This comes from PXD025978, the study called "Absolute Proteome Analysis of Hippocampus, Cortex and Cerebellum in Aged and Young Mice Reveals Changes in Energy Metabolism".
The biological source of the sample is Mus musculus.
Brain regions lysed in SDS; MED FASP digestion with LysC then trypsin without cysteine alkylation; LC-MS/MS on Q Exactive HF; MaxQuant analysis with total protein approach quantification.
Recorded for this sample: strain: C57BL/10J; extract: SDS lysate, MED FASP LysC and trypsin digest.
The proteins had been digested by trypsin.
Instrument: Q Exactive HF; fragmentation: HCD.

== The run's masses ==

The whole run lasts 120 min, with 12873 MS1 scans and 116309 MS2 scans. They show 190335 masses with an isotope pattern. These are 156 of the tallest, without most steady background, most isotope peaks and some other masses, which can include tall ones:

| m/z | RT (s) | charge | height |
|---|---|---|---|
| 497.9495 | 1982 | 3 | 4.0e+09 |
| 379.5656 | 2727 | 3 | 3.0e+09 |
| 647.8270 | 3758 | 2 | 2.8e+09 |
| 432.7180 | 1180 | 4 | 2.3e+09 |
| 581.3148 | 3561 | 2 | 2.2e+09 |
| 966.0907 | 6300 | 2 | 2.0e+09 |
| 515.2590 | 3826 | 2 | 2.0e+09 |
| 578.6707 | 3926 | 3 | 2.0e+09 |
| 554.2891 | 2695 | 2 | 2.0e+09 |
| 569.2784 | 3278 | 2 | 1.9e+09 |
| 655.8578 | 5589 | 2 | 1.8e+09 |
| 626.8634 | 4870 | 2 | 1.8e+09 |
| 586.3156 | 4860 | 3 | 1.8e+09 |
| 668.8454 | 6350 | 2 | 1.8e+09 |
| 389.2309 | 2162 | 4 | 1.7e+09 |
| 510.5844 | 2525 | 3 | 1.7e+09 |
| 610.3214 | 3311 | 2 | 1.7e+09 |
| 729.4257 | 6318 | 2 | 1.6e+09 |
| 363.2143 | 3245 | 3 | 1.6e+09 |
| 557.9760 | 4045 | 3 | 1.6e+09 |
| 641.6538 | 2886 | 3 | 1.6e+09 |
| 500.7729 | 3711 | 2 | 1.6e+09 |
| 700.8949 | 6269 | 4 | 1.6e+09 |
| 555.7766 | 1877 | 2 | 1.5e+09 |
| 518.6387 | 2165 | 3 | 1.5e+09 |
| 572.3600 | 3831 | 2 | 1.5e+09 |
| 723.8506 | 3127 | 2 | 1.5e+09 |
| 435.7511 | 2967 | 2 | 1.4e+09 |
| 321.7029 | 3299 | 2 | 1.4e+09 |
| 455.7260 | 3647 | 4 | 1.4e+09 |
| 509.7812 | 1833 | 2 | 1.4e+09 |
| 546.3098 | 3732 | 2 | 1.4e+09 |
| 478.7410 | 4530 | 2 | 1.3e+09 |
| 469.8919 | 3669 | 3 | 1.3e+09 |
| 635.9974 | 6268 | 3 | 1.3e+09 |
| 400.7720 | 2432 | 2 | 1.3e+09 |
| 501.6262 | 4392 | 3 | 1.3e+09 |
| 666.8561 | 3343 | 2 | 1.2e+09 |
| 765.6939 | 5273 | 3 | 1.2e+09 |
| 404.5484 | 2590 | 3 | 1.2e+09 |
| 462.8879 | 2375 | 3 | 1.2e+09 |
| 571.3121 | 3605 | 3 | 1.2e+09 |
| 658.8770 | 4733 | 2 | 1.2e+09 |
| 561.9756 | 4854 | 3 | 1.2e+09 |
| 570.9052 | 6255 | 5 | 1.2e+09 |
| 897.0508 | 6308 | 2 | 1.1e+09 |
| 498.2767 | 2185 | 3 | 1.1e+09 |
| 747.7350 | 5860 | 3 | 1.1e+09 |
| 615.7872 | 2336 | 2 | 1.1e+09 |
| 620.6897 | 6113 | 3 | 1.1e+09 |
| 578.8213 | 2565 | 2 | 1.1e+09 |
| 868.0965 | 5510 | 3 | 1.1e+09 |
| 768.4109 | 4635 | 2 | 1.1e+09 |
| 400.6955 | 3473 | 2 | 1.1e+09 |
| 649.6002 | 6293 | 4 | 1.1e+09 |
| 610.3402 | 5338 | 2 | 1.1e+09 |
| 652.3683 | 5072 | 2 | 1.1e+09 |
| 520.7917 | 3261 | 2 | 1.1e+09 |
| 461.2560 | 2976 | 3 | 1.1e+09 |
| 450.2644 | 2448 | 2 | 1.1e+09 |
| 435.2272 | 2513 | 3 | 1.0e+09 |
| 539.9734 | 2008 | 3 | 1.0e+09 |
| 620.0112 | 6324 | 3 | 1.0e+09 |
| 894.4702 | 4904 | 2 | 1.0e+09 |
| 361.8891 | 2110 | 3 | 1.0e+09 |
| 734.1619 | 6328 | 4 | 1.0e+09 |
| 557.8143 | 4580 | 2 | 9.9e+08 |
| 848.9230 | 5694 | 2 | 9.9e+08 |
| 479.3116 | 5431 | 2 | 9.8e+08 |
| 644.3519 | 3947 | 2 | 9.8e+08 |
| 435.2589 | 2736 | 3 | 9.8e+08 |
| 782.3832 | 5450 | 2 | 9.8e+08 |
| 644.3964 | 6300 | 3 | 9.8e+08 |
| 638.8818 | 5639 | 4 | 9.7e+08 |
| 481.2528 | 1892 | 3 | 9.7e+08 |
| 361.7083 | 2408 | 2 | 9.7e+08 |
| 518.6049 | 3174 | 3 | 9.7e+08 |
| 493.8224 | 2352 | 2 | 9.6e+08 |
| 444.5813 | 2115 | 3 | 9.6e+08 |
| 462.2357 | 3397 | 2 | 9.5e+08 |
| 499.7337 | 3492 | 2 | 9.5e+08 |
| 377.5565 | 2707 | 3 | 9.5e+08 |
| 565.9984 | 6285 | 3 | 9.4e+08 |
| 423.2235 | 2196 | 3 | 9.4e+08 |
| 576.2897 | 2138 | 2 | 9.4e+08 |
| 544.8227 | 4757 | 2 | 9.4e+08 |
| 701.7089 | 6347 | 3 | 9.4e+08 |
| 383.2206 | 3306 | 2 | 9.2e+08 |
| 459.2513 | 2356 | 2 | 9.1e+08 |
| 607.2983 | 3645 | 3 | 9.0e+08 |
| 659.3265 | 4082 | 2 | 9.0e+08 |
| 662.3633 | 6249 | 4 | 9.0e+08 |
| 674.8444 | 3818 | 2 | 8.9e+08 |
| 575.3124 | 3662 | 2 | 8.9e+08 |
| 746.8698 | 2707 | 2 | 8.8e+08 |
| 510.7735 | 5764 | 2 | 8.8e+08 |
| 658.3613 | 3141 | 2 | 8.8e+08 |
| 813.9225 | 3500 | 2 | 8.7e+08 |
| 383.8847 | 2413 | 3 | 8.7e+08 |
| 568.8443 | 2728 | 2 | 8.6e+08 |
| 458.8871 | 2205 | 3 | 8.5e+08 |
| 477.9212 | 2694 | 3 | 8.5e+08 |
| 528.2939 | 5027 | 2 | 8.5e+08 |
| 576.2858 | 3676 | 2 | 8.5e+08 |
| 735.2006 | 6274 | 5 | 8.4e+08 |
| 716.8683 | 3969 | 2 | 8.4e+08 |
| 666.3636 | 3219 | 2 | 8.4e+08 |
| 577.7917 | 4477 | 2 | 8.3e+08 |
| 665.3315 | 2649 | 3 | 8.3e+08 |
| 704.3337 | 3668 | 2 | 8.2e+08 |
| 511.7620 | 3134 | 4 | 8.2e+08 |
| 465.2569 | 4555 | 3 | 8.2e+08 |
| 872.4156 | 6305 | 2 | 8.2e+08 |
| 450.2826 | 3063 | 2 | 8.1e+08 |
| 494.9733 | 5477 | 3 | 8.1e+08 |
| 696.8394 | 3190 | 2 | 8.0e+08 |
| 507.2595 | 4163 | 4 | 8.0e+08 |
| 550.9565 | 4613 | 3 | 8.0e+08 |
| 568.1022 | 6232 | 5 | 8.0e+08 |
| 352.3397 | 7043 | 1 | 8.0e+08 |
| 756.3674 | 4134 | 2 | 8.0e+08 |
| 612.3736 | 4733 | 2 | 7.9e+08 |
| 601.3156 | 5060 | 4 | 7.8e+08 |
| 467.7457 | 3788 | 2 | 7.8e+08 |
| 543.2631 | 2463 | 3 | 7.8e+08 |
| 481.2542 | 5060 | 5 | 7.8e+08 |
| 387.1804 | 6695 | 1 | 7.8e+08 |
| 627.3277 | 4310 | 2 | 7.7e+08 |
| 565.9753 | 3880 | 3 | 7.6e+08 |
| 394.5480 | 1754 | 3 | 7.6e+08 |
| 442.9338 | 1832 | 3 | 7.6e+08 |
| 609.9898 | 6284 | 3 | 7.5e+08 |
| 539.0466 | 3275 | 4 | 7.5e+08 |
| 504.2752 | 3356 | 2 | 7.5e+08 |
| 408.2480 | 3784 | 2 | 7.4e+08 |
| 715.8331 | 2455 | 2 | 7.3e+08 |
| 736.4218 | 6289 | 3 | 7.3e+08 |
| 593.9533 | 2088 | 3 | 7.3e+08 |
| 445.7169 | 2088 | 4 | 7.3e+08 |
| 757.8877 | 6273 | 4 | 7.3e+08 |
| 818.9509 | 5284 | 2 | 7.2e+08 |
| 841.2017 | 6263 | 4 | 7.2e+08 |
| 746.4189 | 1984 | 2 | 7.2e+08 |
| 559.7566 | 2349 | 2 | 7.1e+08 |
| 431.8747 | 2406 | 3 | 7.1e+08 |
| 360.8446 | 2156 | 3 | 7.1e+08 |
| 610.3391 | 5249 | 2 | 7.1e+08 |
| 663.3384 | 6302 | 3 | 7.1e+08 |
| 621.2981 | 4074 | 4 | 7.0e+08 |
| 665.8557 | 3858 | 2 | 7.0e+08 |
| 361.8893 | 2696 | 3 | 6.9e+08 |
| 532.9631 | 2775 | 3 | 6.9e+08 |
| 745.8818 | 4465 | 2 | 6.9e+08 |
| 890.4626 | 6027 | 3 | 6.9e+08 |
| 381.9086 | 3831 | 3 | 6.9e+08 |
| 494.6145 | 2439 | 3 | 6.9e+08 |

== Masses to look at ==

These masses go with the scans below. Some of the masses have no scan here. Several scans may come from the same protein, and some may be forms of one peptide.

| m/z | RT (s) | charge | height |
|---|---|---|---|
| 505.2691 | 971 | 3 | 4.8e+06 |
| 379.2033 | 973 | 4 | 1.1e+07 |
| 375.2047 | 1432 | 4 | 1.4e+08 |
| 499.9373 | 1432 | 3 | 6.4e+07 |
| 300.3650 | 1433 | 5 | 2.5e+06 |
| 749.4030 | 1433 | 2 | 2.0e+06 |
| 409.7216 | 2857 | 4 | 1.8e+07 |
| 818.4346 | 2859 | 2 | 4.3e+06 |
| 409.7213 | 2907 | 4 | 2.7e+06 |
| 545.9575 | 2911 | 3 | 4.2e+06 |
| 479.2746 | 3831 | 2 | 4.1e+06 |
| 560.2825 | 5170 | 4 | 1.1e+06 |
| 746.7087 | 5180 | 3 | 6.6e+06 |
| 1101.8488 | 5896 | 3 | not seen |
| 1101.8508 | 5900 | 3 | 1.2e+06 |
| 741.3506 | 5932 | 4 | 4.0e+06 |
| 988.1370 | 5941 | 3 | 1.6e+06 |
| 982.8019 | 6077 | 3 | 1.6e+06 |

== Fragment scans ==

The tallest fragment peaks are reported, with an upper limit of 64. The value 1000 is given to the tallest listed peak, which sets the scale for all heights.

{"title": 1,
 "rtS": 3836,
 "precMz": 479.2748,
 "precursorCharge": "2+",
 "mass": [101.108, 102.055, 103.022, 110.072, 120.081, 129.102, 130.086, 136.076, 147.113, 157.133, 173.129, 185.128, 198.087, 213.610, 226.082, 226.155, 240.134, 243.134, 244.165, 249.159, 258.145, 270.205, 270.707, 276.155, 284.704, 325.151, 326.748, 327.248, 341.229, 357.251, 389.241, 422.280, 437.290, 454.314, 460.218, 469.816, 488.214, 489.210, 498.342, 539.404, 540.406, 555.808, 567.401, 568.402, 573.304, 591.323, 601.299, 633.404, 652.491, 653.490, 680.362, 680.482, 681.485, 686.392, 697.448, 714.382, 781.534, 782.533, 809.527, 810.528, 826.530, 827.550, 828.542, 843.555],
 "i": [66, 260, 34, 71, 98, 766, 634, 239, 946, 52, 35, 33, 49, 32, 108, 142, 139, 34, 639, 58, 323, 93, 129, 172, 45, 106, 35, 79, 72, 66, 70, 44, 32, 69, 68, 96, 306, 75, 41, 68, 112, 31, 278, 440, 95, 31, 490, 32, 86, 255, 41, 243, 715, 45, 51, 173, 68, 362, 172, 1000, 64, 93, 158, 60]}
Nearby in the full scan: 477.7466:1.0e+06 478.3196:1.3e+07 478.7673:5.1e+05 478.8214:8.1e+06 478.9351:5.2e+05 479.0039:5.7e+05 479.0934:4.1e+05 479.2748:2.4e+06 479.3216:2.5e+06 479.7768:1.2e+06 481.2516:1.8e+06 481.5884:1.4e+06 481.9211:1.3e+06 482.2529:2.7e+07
Peptide: QD[Dehydrated]VYLLPK, 0.85
Source protein: S-adenosylhomocysteine hydrolase-like protein 1 (Ahcyl1, Q80SW1) (or a close relative)
Peak labels:
ion	m/z
y1	147.113
y2	244.165
y3	357.251
b2	226.082
b3	325.151
b4	488.214
b5	601.299
b6	714.382
y1-H2O	129.102
y1-NH3	130.086
y2-H2O	226.155
a2	198.087
a4	460.218
a5	573.304
a6	686.392
imm K	101.108
imm Y	136.076

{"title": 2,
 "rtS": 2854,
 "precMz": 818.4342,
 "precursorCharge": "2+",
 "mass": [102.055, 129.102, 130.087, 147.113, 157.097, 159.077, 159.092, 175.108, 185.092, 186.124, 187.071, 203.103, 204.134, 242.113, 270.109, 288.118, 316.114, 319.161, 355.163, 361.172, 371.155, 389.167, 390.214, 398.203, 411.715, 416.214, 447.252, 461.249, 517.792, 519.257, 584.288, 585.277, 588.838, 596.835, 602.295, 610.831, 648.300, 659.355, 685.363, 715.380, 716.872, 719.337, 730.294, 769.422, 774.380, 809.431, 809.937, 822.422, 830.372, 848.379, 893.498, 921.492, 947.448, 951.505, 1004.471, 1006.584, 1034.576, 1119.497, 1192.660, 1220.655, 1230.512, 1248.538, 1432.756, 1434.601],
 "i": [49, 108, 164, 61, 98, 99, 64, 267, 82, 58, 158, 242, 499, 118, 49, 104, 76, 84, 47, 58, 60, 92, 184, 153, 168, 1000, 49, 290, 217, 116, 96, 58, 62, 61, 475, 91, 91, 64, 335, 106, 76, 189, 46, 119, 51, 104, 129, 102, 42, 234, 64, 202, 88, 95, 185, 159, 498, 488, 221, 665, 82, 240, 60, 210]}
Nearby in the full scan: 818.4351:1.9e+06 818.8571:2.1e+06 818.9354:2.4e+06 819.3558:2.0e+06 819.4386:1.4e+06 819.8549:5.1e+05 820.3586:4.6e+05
Peptide: VRSQVDHVIWPDGK, 0.99
Source protein: S-adenosylhomocysteine hydrolase-like protein 1 (Ahcyl1, Q80SW1) (or a close relative)
Peak labels:
ion	m/z
y1	147.113
y2	204.134
y3	319.161
y4	416.214
y5	602.295
y6	715.380
y8	951.505
b6	685.363
b7	822.422
b7 2+	411.715
b8	921.492
b8 2+	461.249
b9	1034.576
b9 2+	517.792
b10	1220.655
b10 2+	610.831
b11 2+	659.355
b12 2+	716.872
y1-H2O	129.102
y1-NH3	130.087
y2-H2O	186.124
y4-H2O	398.203
y5-H2O	584.288
a8	893.498
a9	1006.584
a10	1192.660
prec-H2O 2+	809.431
int. PDG	270.109
imm W	159.092
prec-H2O 2+ isotope	809.937

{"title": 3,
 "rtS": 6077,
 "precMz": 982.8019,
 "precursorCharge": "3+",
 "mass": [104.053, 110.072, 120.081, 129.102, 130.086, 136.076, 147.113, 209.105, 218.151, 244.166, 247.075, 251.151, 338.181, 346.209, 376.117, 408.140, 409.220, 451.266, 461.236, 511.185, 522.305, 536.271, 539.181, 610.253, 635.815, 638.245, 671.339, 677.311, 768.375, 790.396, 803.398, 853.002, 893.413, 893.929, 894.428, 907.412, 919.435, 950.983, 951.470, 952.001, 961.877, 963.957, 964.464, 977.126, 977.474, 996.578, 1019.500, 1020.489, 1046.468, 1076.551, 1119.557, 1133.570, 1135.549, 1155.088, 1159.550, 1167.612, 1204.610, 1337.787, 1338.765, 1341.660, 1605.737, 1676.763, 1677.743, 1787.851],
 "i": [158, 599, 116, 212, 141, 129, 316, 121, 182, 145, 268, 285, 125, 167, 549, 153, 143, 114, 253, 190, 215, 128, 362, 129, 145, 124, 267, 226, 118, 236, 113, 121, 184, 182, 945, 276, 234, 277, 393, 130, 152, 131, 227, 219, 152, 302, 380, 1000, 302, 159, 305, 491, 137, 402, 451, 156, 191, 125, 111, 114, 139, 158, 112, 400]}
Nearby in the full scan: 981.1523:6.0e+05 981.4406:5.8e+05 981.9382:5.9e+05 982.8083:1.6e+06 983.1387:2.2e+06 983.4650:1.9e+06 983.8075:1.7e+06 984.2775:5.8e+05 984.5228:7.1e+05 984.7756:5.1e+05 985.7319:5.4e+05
Peptide: MDEYVASLHLPSFDAHLTELTDDQAK, 0.99
Source protein: S-adenosylhomocysteine hydrolase-like protein 1 (Ahcyl1, Q80SW1)
Peak labels:
ion	m/z
y1	147.113
y2	218.151
y3	346.209
y4	461.236
y6	677.311
y7	790.396
y8	919.435
y9	1020.489
y10	1133.570
y11 2+	635.815
y12	1341.660
y12 2+	671.339
y16	1787.851
y16 2+	894.428
y18 2+	1019.500
y20 2+	1119.557
y21 2+	1155.088
y22 2+	1204.610
b2	247.075
b3	376.117
b4	539.181
b5	638.245
b9	1046.468
b10	1159.550
b14	1605.737
b15	1676.763
b16 2+	907.412
b17 2+	963.957
b20 2+	1135.549
y1-H2O	129.102
y1-NH3	130.086
a4	511.185
a5	610.253
prec-NH3 3+	977.126
int. AH	209.105
int. LH	251.151
int. SLH	338.181
int. DEY	408.140
int. ASLH	409.220
int. SLHL	451.266
imm M	104.053
imm H	110.072
imm F	120.081
imm Y	136.076
b17 2+ isotope	964.464

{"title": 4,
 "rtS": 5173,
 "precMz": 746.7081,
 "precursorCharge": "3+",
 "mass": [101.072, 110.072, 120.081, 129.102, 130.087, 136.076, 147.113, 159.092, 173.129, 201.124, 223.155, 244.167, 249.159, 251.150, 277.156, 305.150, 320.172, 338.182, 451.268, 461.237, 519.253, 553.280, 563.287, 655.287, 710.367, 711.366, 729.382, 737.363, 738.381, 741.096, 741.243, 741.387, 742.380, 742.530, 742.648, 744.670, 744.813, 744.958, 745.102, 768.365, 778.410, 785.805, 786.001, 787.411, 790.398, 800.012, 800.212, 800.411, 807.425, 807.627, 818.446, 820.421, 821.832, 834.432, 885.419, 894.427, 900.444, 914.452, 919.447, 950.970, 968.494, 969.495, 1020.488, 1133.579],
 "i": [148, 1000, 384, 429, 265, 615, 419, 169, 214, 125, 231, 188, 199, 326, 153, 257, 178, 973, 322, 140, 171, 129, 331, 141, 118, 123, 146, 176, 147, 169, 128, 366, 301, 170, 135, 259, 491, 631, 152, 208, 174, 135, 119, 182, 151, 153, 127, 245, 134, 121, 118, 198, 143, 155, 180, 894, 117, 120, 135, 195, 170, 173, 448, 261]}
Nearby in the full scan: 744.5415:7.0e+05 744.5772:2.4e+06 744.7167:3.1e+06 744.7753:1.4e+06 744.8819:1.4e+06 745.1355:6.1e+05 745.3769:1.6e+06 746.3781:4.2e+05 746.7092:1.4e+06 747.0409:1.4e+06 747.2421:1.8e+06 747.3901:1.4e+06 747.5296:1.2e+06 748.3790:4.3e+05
Against scan 3, this peptide measures about 708.28 Da lighter. The peaks in common include scan 3's y1, y4, y7, y8, y9, y10 and y16 2+. Shifted by that mass, divided by the ion's charge: scan 3's b9 to 338.182 (b3 here), b10 to 451.268 (b4 here), b15 to 968.494 (b9 here), b16 2+ to 553.280 (b10 2+ here).
Peptide: SLHLPSFDAHLTELTDDQAK, 0.99
Source protein: S-adenosylhomocysteine hydrolase-like protein 1 (Ahcyl1, Q80SW1)
Peak labels:
ion	m/z
y1	147.113
y4	461.237
y7	790.398
y8	919.447
y9	1020.488
y10	1133.579
y16 2+	894.427
y17 2+	950.970
b2	201.124
b3	338.182
b4	451.268
b9	968.494
b10 2+	553.280
y1-H2O	129.102
y1-NH3	130.087
y16-H2O 2+	885.419
b3-H2O	320.172
a2	173.129
int. LH-CO	223.155
int. LH	251.150
int. PSFDAH	655.287
imm Q	101.072
imm H	110.072
imm F	120.081
b9 isotope	969.495

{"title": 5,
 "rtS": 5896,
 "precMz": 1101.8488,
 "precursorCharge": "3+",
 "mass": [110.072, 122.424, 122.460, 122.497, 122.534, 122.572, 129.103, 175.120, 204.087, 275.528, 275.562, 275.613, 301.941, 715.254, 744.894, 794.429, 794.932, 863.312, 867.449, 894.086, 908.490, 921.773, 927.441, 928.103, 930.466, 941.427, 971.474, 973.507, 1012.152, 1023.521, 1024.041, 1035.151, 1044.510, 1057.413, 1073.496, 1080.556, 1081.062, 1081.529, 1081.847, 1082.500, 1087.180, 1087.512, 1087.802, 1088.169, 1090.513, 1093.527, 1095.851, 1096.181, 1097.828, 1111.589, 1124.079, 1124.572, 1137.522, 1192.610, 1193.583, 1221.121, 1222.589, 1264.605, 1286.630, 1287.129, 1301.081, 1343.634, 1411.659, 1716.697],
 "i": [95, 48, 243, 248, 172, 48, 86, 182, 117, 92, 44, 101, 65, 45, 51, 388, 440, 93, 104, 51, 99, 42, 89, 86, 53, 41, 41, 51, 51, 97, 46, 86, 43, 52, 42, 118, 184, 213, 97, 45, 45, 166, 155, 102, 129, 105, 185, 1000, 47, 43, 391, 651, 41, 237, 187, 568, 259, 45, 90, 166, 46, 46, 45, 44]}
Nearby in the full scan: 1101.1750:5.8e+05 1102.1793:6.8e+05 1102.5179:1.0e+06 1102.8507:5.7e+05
Peptide: NS[Dehydrated]CIVCNM[Oxidation]GHSNTEIDVTSLRTPELTWER, 0.35
Source protein: S-adenosylhomocysteine hydrolase-like protein 1 (Ahcyl1, Q80SW1), if the peptide is right
Peak labels:
ion	m/z
y1	175.120
y7	930.466
y12 2+	744.894
y13 2+	794.429
y15 2+	908.490
y17 2+	1023.521
y18 2+	1080.556
y19 2+	1124.079
y20 2+	1192.610
y21 2+	1221.121
b8	863.312
b10	1057.413
b16	1716.697
prec-H2O 3+	1095.851
prec-NH3 3+	1096.181
imm H	110.072
y13 2+ isotope	794.932
y18 2+ isotope	1081.062
y19 2+ isotope	1124.572

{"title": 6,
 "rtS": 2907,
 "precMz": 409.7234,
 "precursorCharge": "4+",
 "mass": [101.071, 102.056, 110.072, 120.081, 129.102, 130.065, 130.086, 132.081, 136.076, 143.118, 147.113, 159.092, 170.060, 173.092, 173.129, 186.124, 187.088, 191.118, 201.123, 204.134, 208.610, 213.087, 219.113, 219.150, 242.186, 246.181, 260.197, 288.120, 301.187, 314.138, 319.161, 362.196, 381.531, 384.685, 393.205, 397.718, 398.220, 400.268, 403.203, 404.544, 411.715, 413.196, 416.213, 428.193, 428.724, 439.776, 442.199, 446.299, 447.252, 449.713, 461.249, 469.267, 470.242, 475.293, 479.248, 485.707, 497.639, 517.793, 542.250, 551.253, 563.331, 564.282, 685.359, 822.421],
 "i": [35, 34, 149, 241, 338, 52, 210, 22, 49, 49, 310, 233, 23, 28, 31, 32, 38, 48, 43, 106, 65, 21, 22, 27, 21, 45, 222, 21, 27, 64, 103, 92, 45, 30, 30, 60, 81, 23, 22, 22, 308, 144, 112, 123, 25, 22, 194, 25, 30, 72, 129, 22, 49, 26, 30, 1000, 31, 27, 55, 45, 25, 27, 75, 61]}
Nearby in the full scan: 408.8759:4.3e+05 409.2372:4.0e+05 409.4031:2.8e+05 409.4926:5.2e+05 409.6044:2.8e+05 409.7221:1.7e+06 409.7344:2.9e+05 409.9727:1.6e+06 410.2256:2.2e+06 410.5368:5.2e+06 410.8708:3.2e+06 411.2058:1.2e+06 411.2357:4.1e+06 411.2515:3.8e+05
Same neutral mass as scan 2, at another charge. Shared peaks include that scan's b7, b7 2+, b8 2+, b9 2+, y1, y2, y3 and y4.
Peptide: VRSQVDHVIWPDGK, 0.99
Source protein: S-adenosylhomocysteine hydrolase-like protein 1 (Ahcyl1, Q80SW1) (or a close relative)
Peak labels:
ion	m/z
y1	147.113
y2	204.134
y3	319.161
y4	416.213
y4 2+	208.610
b6	685.359
b7	822.421
b7 2+	411.715
b8 2+	461.249
b9 2+	517.793
y1-H2O	129.102
y1-NH3	130.086
y2-H2O	186.124
b2-NH3 2+	120.081
b7-NH3 2+	403.203
imm Q	101.071
imm H	110.072
imm W	159.092

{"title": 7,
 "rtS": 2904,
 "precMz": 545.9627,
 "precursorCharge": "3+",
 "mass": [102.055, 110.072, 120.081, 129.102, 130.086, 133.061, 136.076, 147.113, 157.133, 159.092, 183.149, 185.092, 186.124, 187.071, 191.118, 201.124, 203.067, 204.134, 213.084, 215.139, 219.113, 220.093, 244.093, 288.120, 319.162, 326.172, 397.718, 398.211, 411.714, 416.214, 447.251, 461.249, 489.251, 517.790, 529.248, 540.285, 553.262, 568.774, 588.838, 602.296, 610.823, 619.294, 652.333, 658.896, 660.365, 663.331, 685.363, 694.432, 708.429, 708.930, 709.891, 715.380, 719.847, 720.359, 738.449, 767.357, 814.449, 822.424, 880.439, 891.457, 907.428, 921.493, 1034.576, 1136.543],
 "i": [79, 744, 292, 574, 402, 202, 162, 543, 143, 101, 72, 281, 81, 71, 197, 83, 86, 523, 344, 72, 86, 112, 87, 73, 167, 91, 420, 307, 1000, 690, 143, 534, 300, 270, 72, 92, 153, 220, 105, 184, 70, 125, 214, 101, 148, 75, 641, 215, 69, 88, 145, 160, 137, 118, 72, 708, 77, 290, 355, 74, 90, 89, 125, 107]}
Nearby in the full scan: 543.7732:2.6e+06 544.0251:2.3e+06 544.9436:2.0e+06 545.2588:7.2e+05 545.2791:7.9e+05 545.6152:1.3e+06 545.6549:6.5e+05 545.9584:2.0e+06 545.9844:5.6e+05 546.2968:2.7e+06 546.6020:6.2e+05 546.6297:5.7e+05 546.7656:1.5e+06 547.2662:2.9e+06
The same neutral mass as scan 6, in a different charge state and at about the same time. Shared peaks include that scan's b7, b7 2+, b8 2+, b9 2+, y1, y2, y3 and y4.
Peptide: VRSQVDHVIWPDGK, 0.90
Source protein: S-adenosylhomocysteine hydrolase-like protein 1 (Ahcyl1, Q80SW1) (or a close relative)
Peak labels:
ion	m/z
y1	147.113
y2	204.134
y3	319.162
y4	416.214
y5	602.296
y6	715.380
y7	814.449
b6	685.363
b7	822.424
b7 2+	411.714
b8	921.493
b8 2+	461.249
b9	1034.576
b9 2+	517.790
y1-H2O	129.102
y1-NH3	130.086
y2-H2O	186.124
b2-NH3 2+	120.081
prec-NH3 3+	540.285
imm H	110.072
imm W	159.092
Apparently also in the isolation window: DPIDVNYEK/2 at m/z 546.77, with b3 326.172, y4 553.262, y5 652.333, y6 767.357, y7 880.439

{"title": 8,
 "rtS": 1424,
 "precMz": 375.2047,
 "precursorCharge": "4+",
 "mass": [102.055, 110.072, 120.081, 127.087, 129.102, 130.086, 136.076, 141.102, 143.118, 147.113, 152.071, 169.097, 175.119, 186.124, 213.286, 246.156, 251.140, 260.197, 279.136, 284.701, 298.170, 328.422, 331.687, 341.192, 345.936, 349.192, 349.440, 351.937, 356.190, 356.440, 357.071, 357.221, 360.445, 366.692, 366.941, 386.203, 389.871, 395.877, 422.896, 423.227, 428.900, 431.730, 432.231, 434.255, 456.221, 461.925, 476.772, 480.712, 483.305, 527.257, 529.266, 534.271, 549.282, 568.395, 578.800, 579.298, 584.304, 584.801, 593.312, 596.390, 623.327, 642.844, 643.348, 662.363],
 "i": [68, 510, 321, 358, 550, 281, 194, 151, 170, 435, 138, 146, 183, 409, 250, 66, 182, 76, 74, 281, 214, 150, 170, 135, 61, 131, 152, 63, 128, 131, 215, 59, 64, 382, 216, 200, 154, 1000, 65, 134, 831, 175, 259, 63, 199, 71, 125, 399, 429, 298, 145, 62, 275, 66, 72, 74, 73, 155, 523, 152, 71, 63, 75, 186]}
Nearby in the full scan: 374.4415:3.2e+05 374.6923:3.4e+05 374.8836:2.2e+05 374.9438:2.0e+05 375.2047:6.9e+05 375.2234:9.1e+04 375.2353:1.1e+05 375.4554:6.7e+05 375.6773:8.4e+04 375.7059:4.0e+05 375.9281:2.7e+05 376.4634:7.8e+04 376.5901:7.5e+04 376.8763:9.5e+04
Peptide: NVVTREHLDRMK, 0.99
Source protein: S-adenosylhomocysteine hydrolase-like protein 1 (Ahcyl1, Q80SW1) (or a close relative)
Peak labels:
ion	m/z
y1	147.113
y3	434.255
y4	549.282
y5	662.363
y5 2+	331.687
y9 2+	593.312
y9 3+	395.877
y10 2+	642.844
y10 3+	428.900
y11 3+	461.925
y1-H2O	129.102
y1-NH3	130.086
y7-NH3 2+	456.221
y8-NH3 2+	534.271
y9-H2O 2+	584.304
y9-NH3 2+	584.801
b6-H2O 2+	341.192
a2	186.124
imm E	102.055
imm H	110.072
y10 2+ isotope	643.348

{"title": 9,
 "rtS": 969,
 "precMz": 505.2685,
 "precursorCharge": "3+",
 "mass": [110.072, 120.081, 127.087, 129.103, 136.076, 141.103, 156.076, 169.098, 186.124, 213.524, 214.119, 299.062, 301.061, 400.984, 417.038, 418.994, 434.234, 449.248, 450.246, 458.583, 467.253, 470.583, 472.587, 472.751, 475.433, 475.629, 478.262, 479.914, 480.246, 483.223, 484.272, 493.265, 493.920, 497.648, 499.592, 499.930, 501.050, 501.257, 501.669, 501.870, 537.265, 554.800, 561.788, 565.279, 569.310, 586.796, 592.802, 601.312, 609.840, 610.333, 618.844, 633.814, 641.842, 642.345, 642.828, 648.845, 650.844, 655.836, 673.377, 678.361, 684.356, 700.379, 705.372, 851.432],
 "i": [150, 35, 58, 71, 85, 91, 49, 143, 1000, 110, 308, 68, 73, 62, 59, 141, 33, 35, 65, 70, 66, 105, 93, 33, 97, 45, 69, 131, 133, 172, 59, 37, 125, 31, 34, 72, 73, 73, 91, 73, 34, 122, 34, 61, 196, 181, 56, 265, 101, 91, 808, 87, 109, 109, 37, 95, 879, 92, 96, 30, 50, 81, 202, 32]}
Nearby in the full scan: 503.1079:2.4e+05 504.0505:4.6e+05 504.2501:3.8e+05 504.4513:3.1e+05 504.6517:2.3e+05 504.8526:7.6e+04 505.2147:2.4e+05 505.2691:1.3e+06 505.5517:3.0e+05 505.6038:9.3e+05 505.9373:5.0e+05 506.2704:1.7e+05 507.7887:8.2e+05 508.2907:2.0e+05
Relative to scan 8, the neutral mass is about 15.99 Da heavier. Shifted by that mass, divided by the ion's charge: that scan's y3 to 450.246, y4 to 565.279, y5 to 678.361, y9 2+ to 601.312, y10 2+ to 650.844.
Peptide: NVVTREHLDRM[Oxidation]K, 0.99
Source protein: S-adenosylhomocysteine hydrolase-like protein 1 (Ahcyl1, Q80SW1) (or a close relative)
Peak labels:
ion	m/z
y3	450.246
y4	565.279
y5	678.361
y9 2+	601.312
y10 2+	650.844
y10 3+	434.234
y11 2+	700.379
y11 3+	467.253
b2	214.119
b11 2+	684.356
y1-H2O	129.103
y9-CH4SO 2+	569.310
y9-NH3 2+	592.802
y10-CH4SO 2+	618.844
y10-H2O 2+	641.842
a2	186.124
prec-NH3 3+	499.592
imm H	110.072
y10-H2O 2+ isotope	642.345

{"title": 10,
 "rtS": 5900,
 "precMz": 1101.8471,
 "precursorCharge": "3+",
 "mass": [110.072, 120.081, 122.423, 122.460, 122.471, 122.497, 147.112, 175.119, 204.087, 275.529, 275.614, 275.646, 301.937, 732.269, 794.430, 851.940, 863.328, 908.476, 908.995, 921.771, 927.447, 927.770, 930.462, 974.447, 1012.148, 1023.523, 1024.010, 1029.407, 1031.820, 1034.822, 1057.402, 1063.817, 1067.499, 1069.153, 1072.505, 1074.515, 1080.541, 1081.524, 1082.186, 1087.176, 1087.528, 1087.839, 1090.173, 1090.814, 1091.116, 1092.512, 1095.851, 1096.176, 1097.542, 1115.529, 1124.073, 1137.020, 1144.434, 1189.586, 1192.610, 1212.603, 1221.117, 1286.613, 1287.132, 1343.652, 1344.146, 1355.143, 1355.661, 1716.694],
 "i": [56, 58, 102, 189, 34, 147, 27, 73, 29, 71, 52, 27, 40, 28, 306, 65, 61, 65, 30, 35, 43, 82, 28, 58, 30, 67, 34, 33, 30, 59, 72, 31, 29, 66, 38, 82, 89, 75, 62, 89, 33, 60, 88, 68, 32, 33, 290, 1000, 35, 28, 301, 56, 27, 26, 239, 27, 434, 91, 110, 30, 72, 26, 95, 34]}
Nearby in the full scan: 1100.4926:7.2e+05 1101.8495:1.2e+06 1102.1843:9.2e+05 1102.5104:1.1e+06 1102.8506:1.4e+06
Peptide: NS[Dehydrated]CIVCNM[Oxidation]GHSNTEIDVTSLRTPELTWER, 0.35
Source protein: S-adenosylhomocysteine hydrolase-like protein 1 (Ahcyl1, Q80SW1), if the peptide is right
Peak labels:
ion	m/z
y1	175.119
y7	930.462
y13 2+	794.430
y14 2+	851.940
y15 2+	908.476
y17 2+	1023.523
y18 2+	1080.541
y19 2+	1124.073
y20 2+	1192.610
y21 2+	1221.117
b8	863.328
b10	1057.402
b11	1144.434
b16	1716.694
b21 2+	1137.020
y21-NH3 2+	1212.603
a10	1029.407
prec-H2O 3+	1095.851
prec-NH3 3+	1096.176
imm H	110.072

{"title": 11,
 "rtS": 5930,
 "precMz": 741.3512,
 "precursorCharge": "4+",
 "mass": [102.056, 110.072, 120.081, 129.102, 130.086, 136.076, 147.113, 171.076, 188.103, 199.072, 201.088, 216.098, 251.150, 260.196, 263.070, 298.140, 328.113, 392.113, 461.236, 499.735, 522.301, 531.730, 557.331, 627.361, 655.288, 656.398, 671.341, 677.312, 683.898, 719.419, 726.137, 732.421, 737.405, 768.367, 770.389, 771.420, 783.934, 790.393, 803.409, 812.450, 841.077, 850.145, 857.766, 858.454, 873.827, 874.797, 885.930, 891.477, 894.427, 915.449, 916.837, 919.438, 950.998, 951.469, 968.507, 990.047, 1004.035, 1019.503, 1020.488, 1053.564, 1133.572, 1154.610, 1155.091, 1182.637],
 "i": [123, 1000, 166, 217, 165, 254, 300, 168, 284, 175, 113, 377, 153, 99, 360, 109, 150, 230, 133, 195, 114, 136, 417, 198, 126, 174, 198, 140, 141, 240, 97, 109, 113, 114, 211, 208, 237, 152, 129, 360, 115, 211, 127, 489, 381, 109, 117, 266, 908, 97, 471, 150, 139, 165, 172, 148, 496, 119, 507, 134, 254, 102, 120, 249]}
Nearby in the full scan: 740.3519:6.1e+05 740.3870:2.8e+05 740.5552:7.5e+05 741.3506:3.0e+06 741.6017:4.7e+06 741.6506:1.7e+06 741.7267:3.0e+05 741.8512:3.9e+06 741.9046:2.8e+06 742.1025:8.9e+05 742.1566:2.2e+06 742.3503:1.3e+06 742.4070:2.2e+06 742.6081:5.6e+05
Compared with scan 3, this peptide measures about 15.99 Da heavier. Shared peaks include that scan's y7, y8, y9, y10, y12 2+, y16 2+, y18 2+ and y21 2+. Moved by the same mass: scan 3's b2 to 263.070, b3 to 392.113.
Peptide: M[Oxidation]DEYVASLHLPSFDAHLTELTDDQAK, 0.99
Source protein: S-adenosylhomocysteine hydrolase-like protein 1 (Ahcyl1, Q80SW1)
Peak labels:
ion	m/z
y1	147.113
y4	461.236
y6	677.312
y7	790.393
y8	919.438
y9	1020.488
y10	1133.572
y12 2+	671.341
y16 2+	894.427
y18 2+	1019.503
y21 2+	1155.091
y21 3+	770.389
y22 3+	803.409
y23 3+	857.766
b2	263.070
b3	392.113
b9 2+	531.730
y1-H2O	129.102
y1-NH3	130.086
b2-CH4SO	199.072
b3-CH4SO	328.113
int. LH	251.150
int. PSFDAH	655.288
imm E	102.056
imm H	110.072
imm F	120.081
imm Y	136.076
Apparently also in the isolation window: NTEAIGNEVTRLVRLDPGAVSDVPEAIK/4 at m/z 741.65, with b2 216.098, y2 260.196, y5 557.331, y6 656.398, y8 858.454, y12 1182.637

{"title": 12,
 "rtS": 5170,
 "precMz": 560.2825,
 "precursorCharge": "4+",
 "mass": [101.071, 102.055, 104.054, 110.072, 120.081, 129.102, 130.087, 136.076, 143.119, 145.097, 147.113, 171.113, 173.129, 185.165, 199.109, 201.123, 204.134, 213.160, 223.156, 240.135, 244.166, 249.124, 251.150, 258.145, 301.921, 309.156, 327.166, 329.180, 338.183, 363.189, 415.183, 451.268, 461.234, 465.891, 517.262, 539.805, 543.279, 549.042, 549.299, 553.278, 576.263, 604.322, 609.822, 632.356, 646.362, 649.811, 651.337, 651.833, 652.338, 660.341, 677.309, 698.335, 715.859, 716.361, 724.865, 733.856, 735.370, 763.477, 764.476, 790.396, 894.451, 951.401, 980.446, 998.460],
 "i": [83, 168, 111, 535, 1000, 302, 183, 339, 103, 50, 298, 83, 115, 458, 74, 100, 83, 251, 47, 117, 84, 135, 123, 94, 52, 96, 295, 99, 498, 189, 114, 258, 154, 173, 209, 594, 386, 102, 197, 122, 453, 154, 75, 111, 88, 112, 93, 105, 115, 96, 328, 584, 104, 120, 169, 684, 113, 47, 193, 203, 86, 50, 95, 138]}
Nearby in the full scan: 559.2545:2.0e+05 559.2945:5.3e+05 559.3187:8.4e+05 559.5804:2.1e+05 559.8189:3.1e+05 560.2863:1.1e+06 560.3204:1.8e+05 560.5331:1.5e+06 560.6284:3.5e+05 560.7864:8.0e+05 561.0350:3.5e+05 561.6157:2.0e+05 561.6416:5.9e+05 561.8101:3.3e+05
Same neutral mass as scan 4, at another charge and at about the same time. The peaks in common include scan 4's b2, b3, b4, b10 2+, y1, y4 and y7.
Peptide: SLHLPSFDAHLTELTDDQAK, 0.99
Source protein: S-adenosylhomocysteine hydrolase-like protein 1 (Ahcyl1, Q80SW1)
Peak labels:
ion	m/z
y1	147.113
y4	461.234
y5	576.263
y6	677.309
y7	790.396
b2	201.123
b3	338.183
b4	451.268
b10 2+	553.278
b11 2+	609.822
b12 2+	660.341
b13 2+	724.865
y1-H2O	129.102
y1-NH3	130.087
y3-NH3	329.180
b12-H2O 2+	651.337
b13-H2O 2+	715.859
a2	173.129
imm Q	101.071
imm E	102.055
imm H	110.072
imm F	120.081
b12-H2O 2+ isotope	651.833
b12-H2O 2+ 2nd isotope	652.338
b13-H2O 2+ isotope	716.361

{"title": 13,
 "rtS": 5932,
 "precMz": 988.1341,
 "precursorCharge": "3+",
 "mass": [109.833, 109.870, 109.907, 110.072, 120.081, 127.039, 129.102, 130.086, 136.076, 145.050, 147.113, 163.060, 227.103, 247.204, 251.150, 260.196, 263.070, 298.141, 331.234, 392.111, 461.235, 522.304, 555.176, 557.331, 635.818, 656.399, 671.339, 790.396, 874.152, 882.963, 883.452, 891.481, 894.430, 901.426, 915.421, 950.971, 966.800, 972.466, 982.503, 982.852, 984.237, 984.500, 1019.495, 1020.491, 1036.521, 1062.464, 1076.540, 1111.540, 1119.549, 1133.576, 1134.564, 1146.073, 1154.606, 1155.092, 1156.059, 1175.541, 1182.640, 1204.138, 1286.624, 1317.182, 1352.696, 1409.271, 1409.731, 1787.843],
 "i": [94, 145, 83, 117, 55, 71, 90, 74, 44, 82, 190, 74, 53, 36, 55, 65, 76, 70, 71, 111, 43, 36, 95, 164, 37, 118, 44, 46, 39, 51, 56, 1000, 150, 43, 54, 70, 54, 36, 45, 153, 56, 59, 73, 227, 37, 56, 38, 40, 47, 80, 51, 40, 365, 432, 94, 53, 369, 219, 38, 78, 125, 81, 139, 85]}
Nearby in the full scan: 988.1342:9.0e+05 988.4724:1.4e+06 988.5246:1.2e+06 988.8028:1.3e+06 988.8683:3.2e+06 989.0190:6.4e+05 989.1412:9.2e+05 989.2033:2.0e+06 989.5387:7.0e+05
Same neutral mass as scan 11, at another charge and at about the same time. Shared peaks include scan 11's y4, y7, y9, y10, y12 2+, y16 2+, y18 2+ and y21 2+.
Peptide: M[Oxidation]DEYVASLHLPSFDAHLTELTDDQAK, 0.99
Source protein: S-adenosylhomocysteine hydrolase-like protein 1 (Ahcyl1, Q80SW1)
Peak labels:
ion	m/z
y1	147.113
y4	461.235
y7	790.396
y9	1020.491
y10	1133.576
y11 2+	635.818
y12 2+	671.339
y16	1787.843
y16 2+	894.430
y17 2+	950.971
y18 2+	1019.495
y20 2+	1119.549
y21 2+	1155.092
b2	263.070
b3	392.111
b4	555.176
b9	1062.464
b10	1175.541
b16 2+	915.421
y1-H2O	129.102
y1-NH3	130.086
y8-H2O	901.426
y21-H2O 2+	1146.073
b10-CH4SO	1111.540
prec-CH4SO 3+	966.800
imm H	110.072
imm F	120.081
imm Y	136.076

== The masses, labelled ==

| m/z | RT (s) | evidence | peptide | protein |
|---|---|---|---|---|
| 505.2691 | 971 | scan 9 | NVVTREHLDRM[Oxidation]K | Ahcyl1 (or a close relative) |
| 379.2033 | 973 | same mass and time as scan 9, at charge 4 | NVVTREHLDRM[Oxidation]K | Ahcyl1 (or a close relative) |
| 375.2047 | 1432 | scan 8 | NVVTREHLDRMK | Ahcyl1 (or a close relative) |
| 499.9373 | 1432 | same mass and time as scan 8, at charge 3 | NVVTREHLDRMK | Ahcyl1 (or a close relative) |
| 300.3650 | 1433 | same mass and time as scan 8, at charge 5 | NVVTREHLDRMK | Ahcyl1 (or a close relative) |
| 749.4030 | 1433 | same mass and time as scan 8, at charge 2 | NVVTREHLDRMK | Ahcyl1 (or a close relative) |
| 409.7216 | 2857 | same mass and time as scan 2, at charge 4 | VRSQVDHVIWPDGK | Ahcyl1 (or a close relative) |
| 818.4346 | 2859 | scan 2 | VRSQVDHVIWPDGK | Ahcyl1 (or a close relative) |
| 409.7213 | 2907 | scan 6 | VRSQVDHVIWPDGK | Ahcyl1 (or a close relative) |
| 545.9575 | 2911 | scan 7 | VRSQVDHVIWPDGK | Ahcyl1 (or a close relative) |
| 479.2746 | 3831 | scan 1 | QD[Dehydrated]VYLLPK | Ahcyl1 (or a close relative) |
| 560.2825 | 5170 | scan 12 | SLHLPSFDAHLTELTDDQAK | Ahcyl1 |
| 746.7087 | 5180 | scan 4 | SLHLPSFDAHLTELTDDQAK | Ahcyl1 |
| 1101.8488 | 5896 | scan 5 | NS[Dehydrated]CIVCNM[Oxidation]GHSNTEIDVTSLRTPELTWER (only a guess) | Ahcyl1, if the peptide is right |
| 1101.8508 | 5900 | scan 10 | NS[Dehydrated]CIVCNM[Oxidation]GHSNTEIDVTSLRTPELTWER (only a guess) | Ahcyl1, if the peptide is right |
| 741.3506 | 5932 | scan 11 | M[Oxidation]DEYVASLHLPSFDAHLTELTDDQAK | Ahcyl1 |
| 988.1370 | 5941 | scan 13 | M[Oxidation]DEYVASLHLPSFDAHLTELTDDQAK | Ahcyl1 |
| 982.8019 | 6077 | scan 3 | MDEYVASLHLPSFDAHLTELTDDQAK | Ahcyl1 |

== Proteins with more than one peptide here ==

- Scans 1, 2, 3, 4, 6, 7, 8, 9, 11, 12 and 13: 5 peptides of S-adenosylhomocysteine hydrolase-like protein 1 (Ahcyl1, Q80SW1). These scans cover residues 378-389, 419-432, 479-486 and 488-513 of its 530 residues. 3 of the peptides could also come from a close relative. Scans 5 and 10 may belong here too.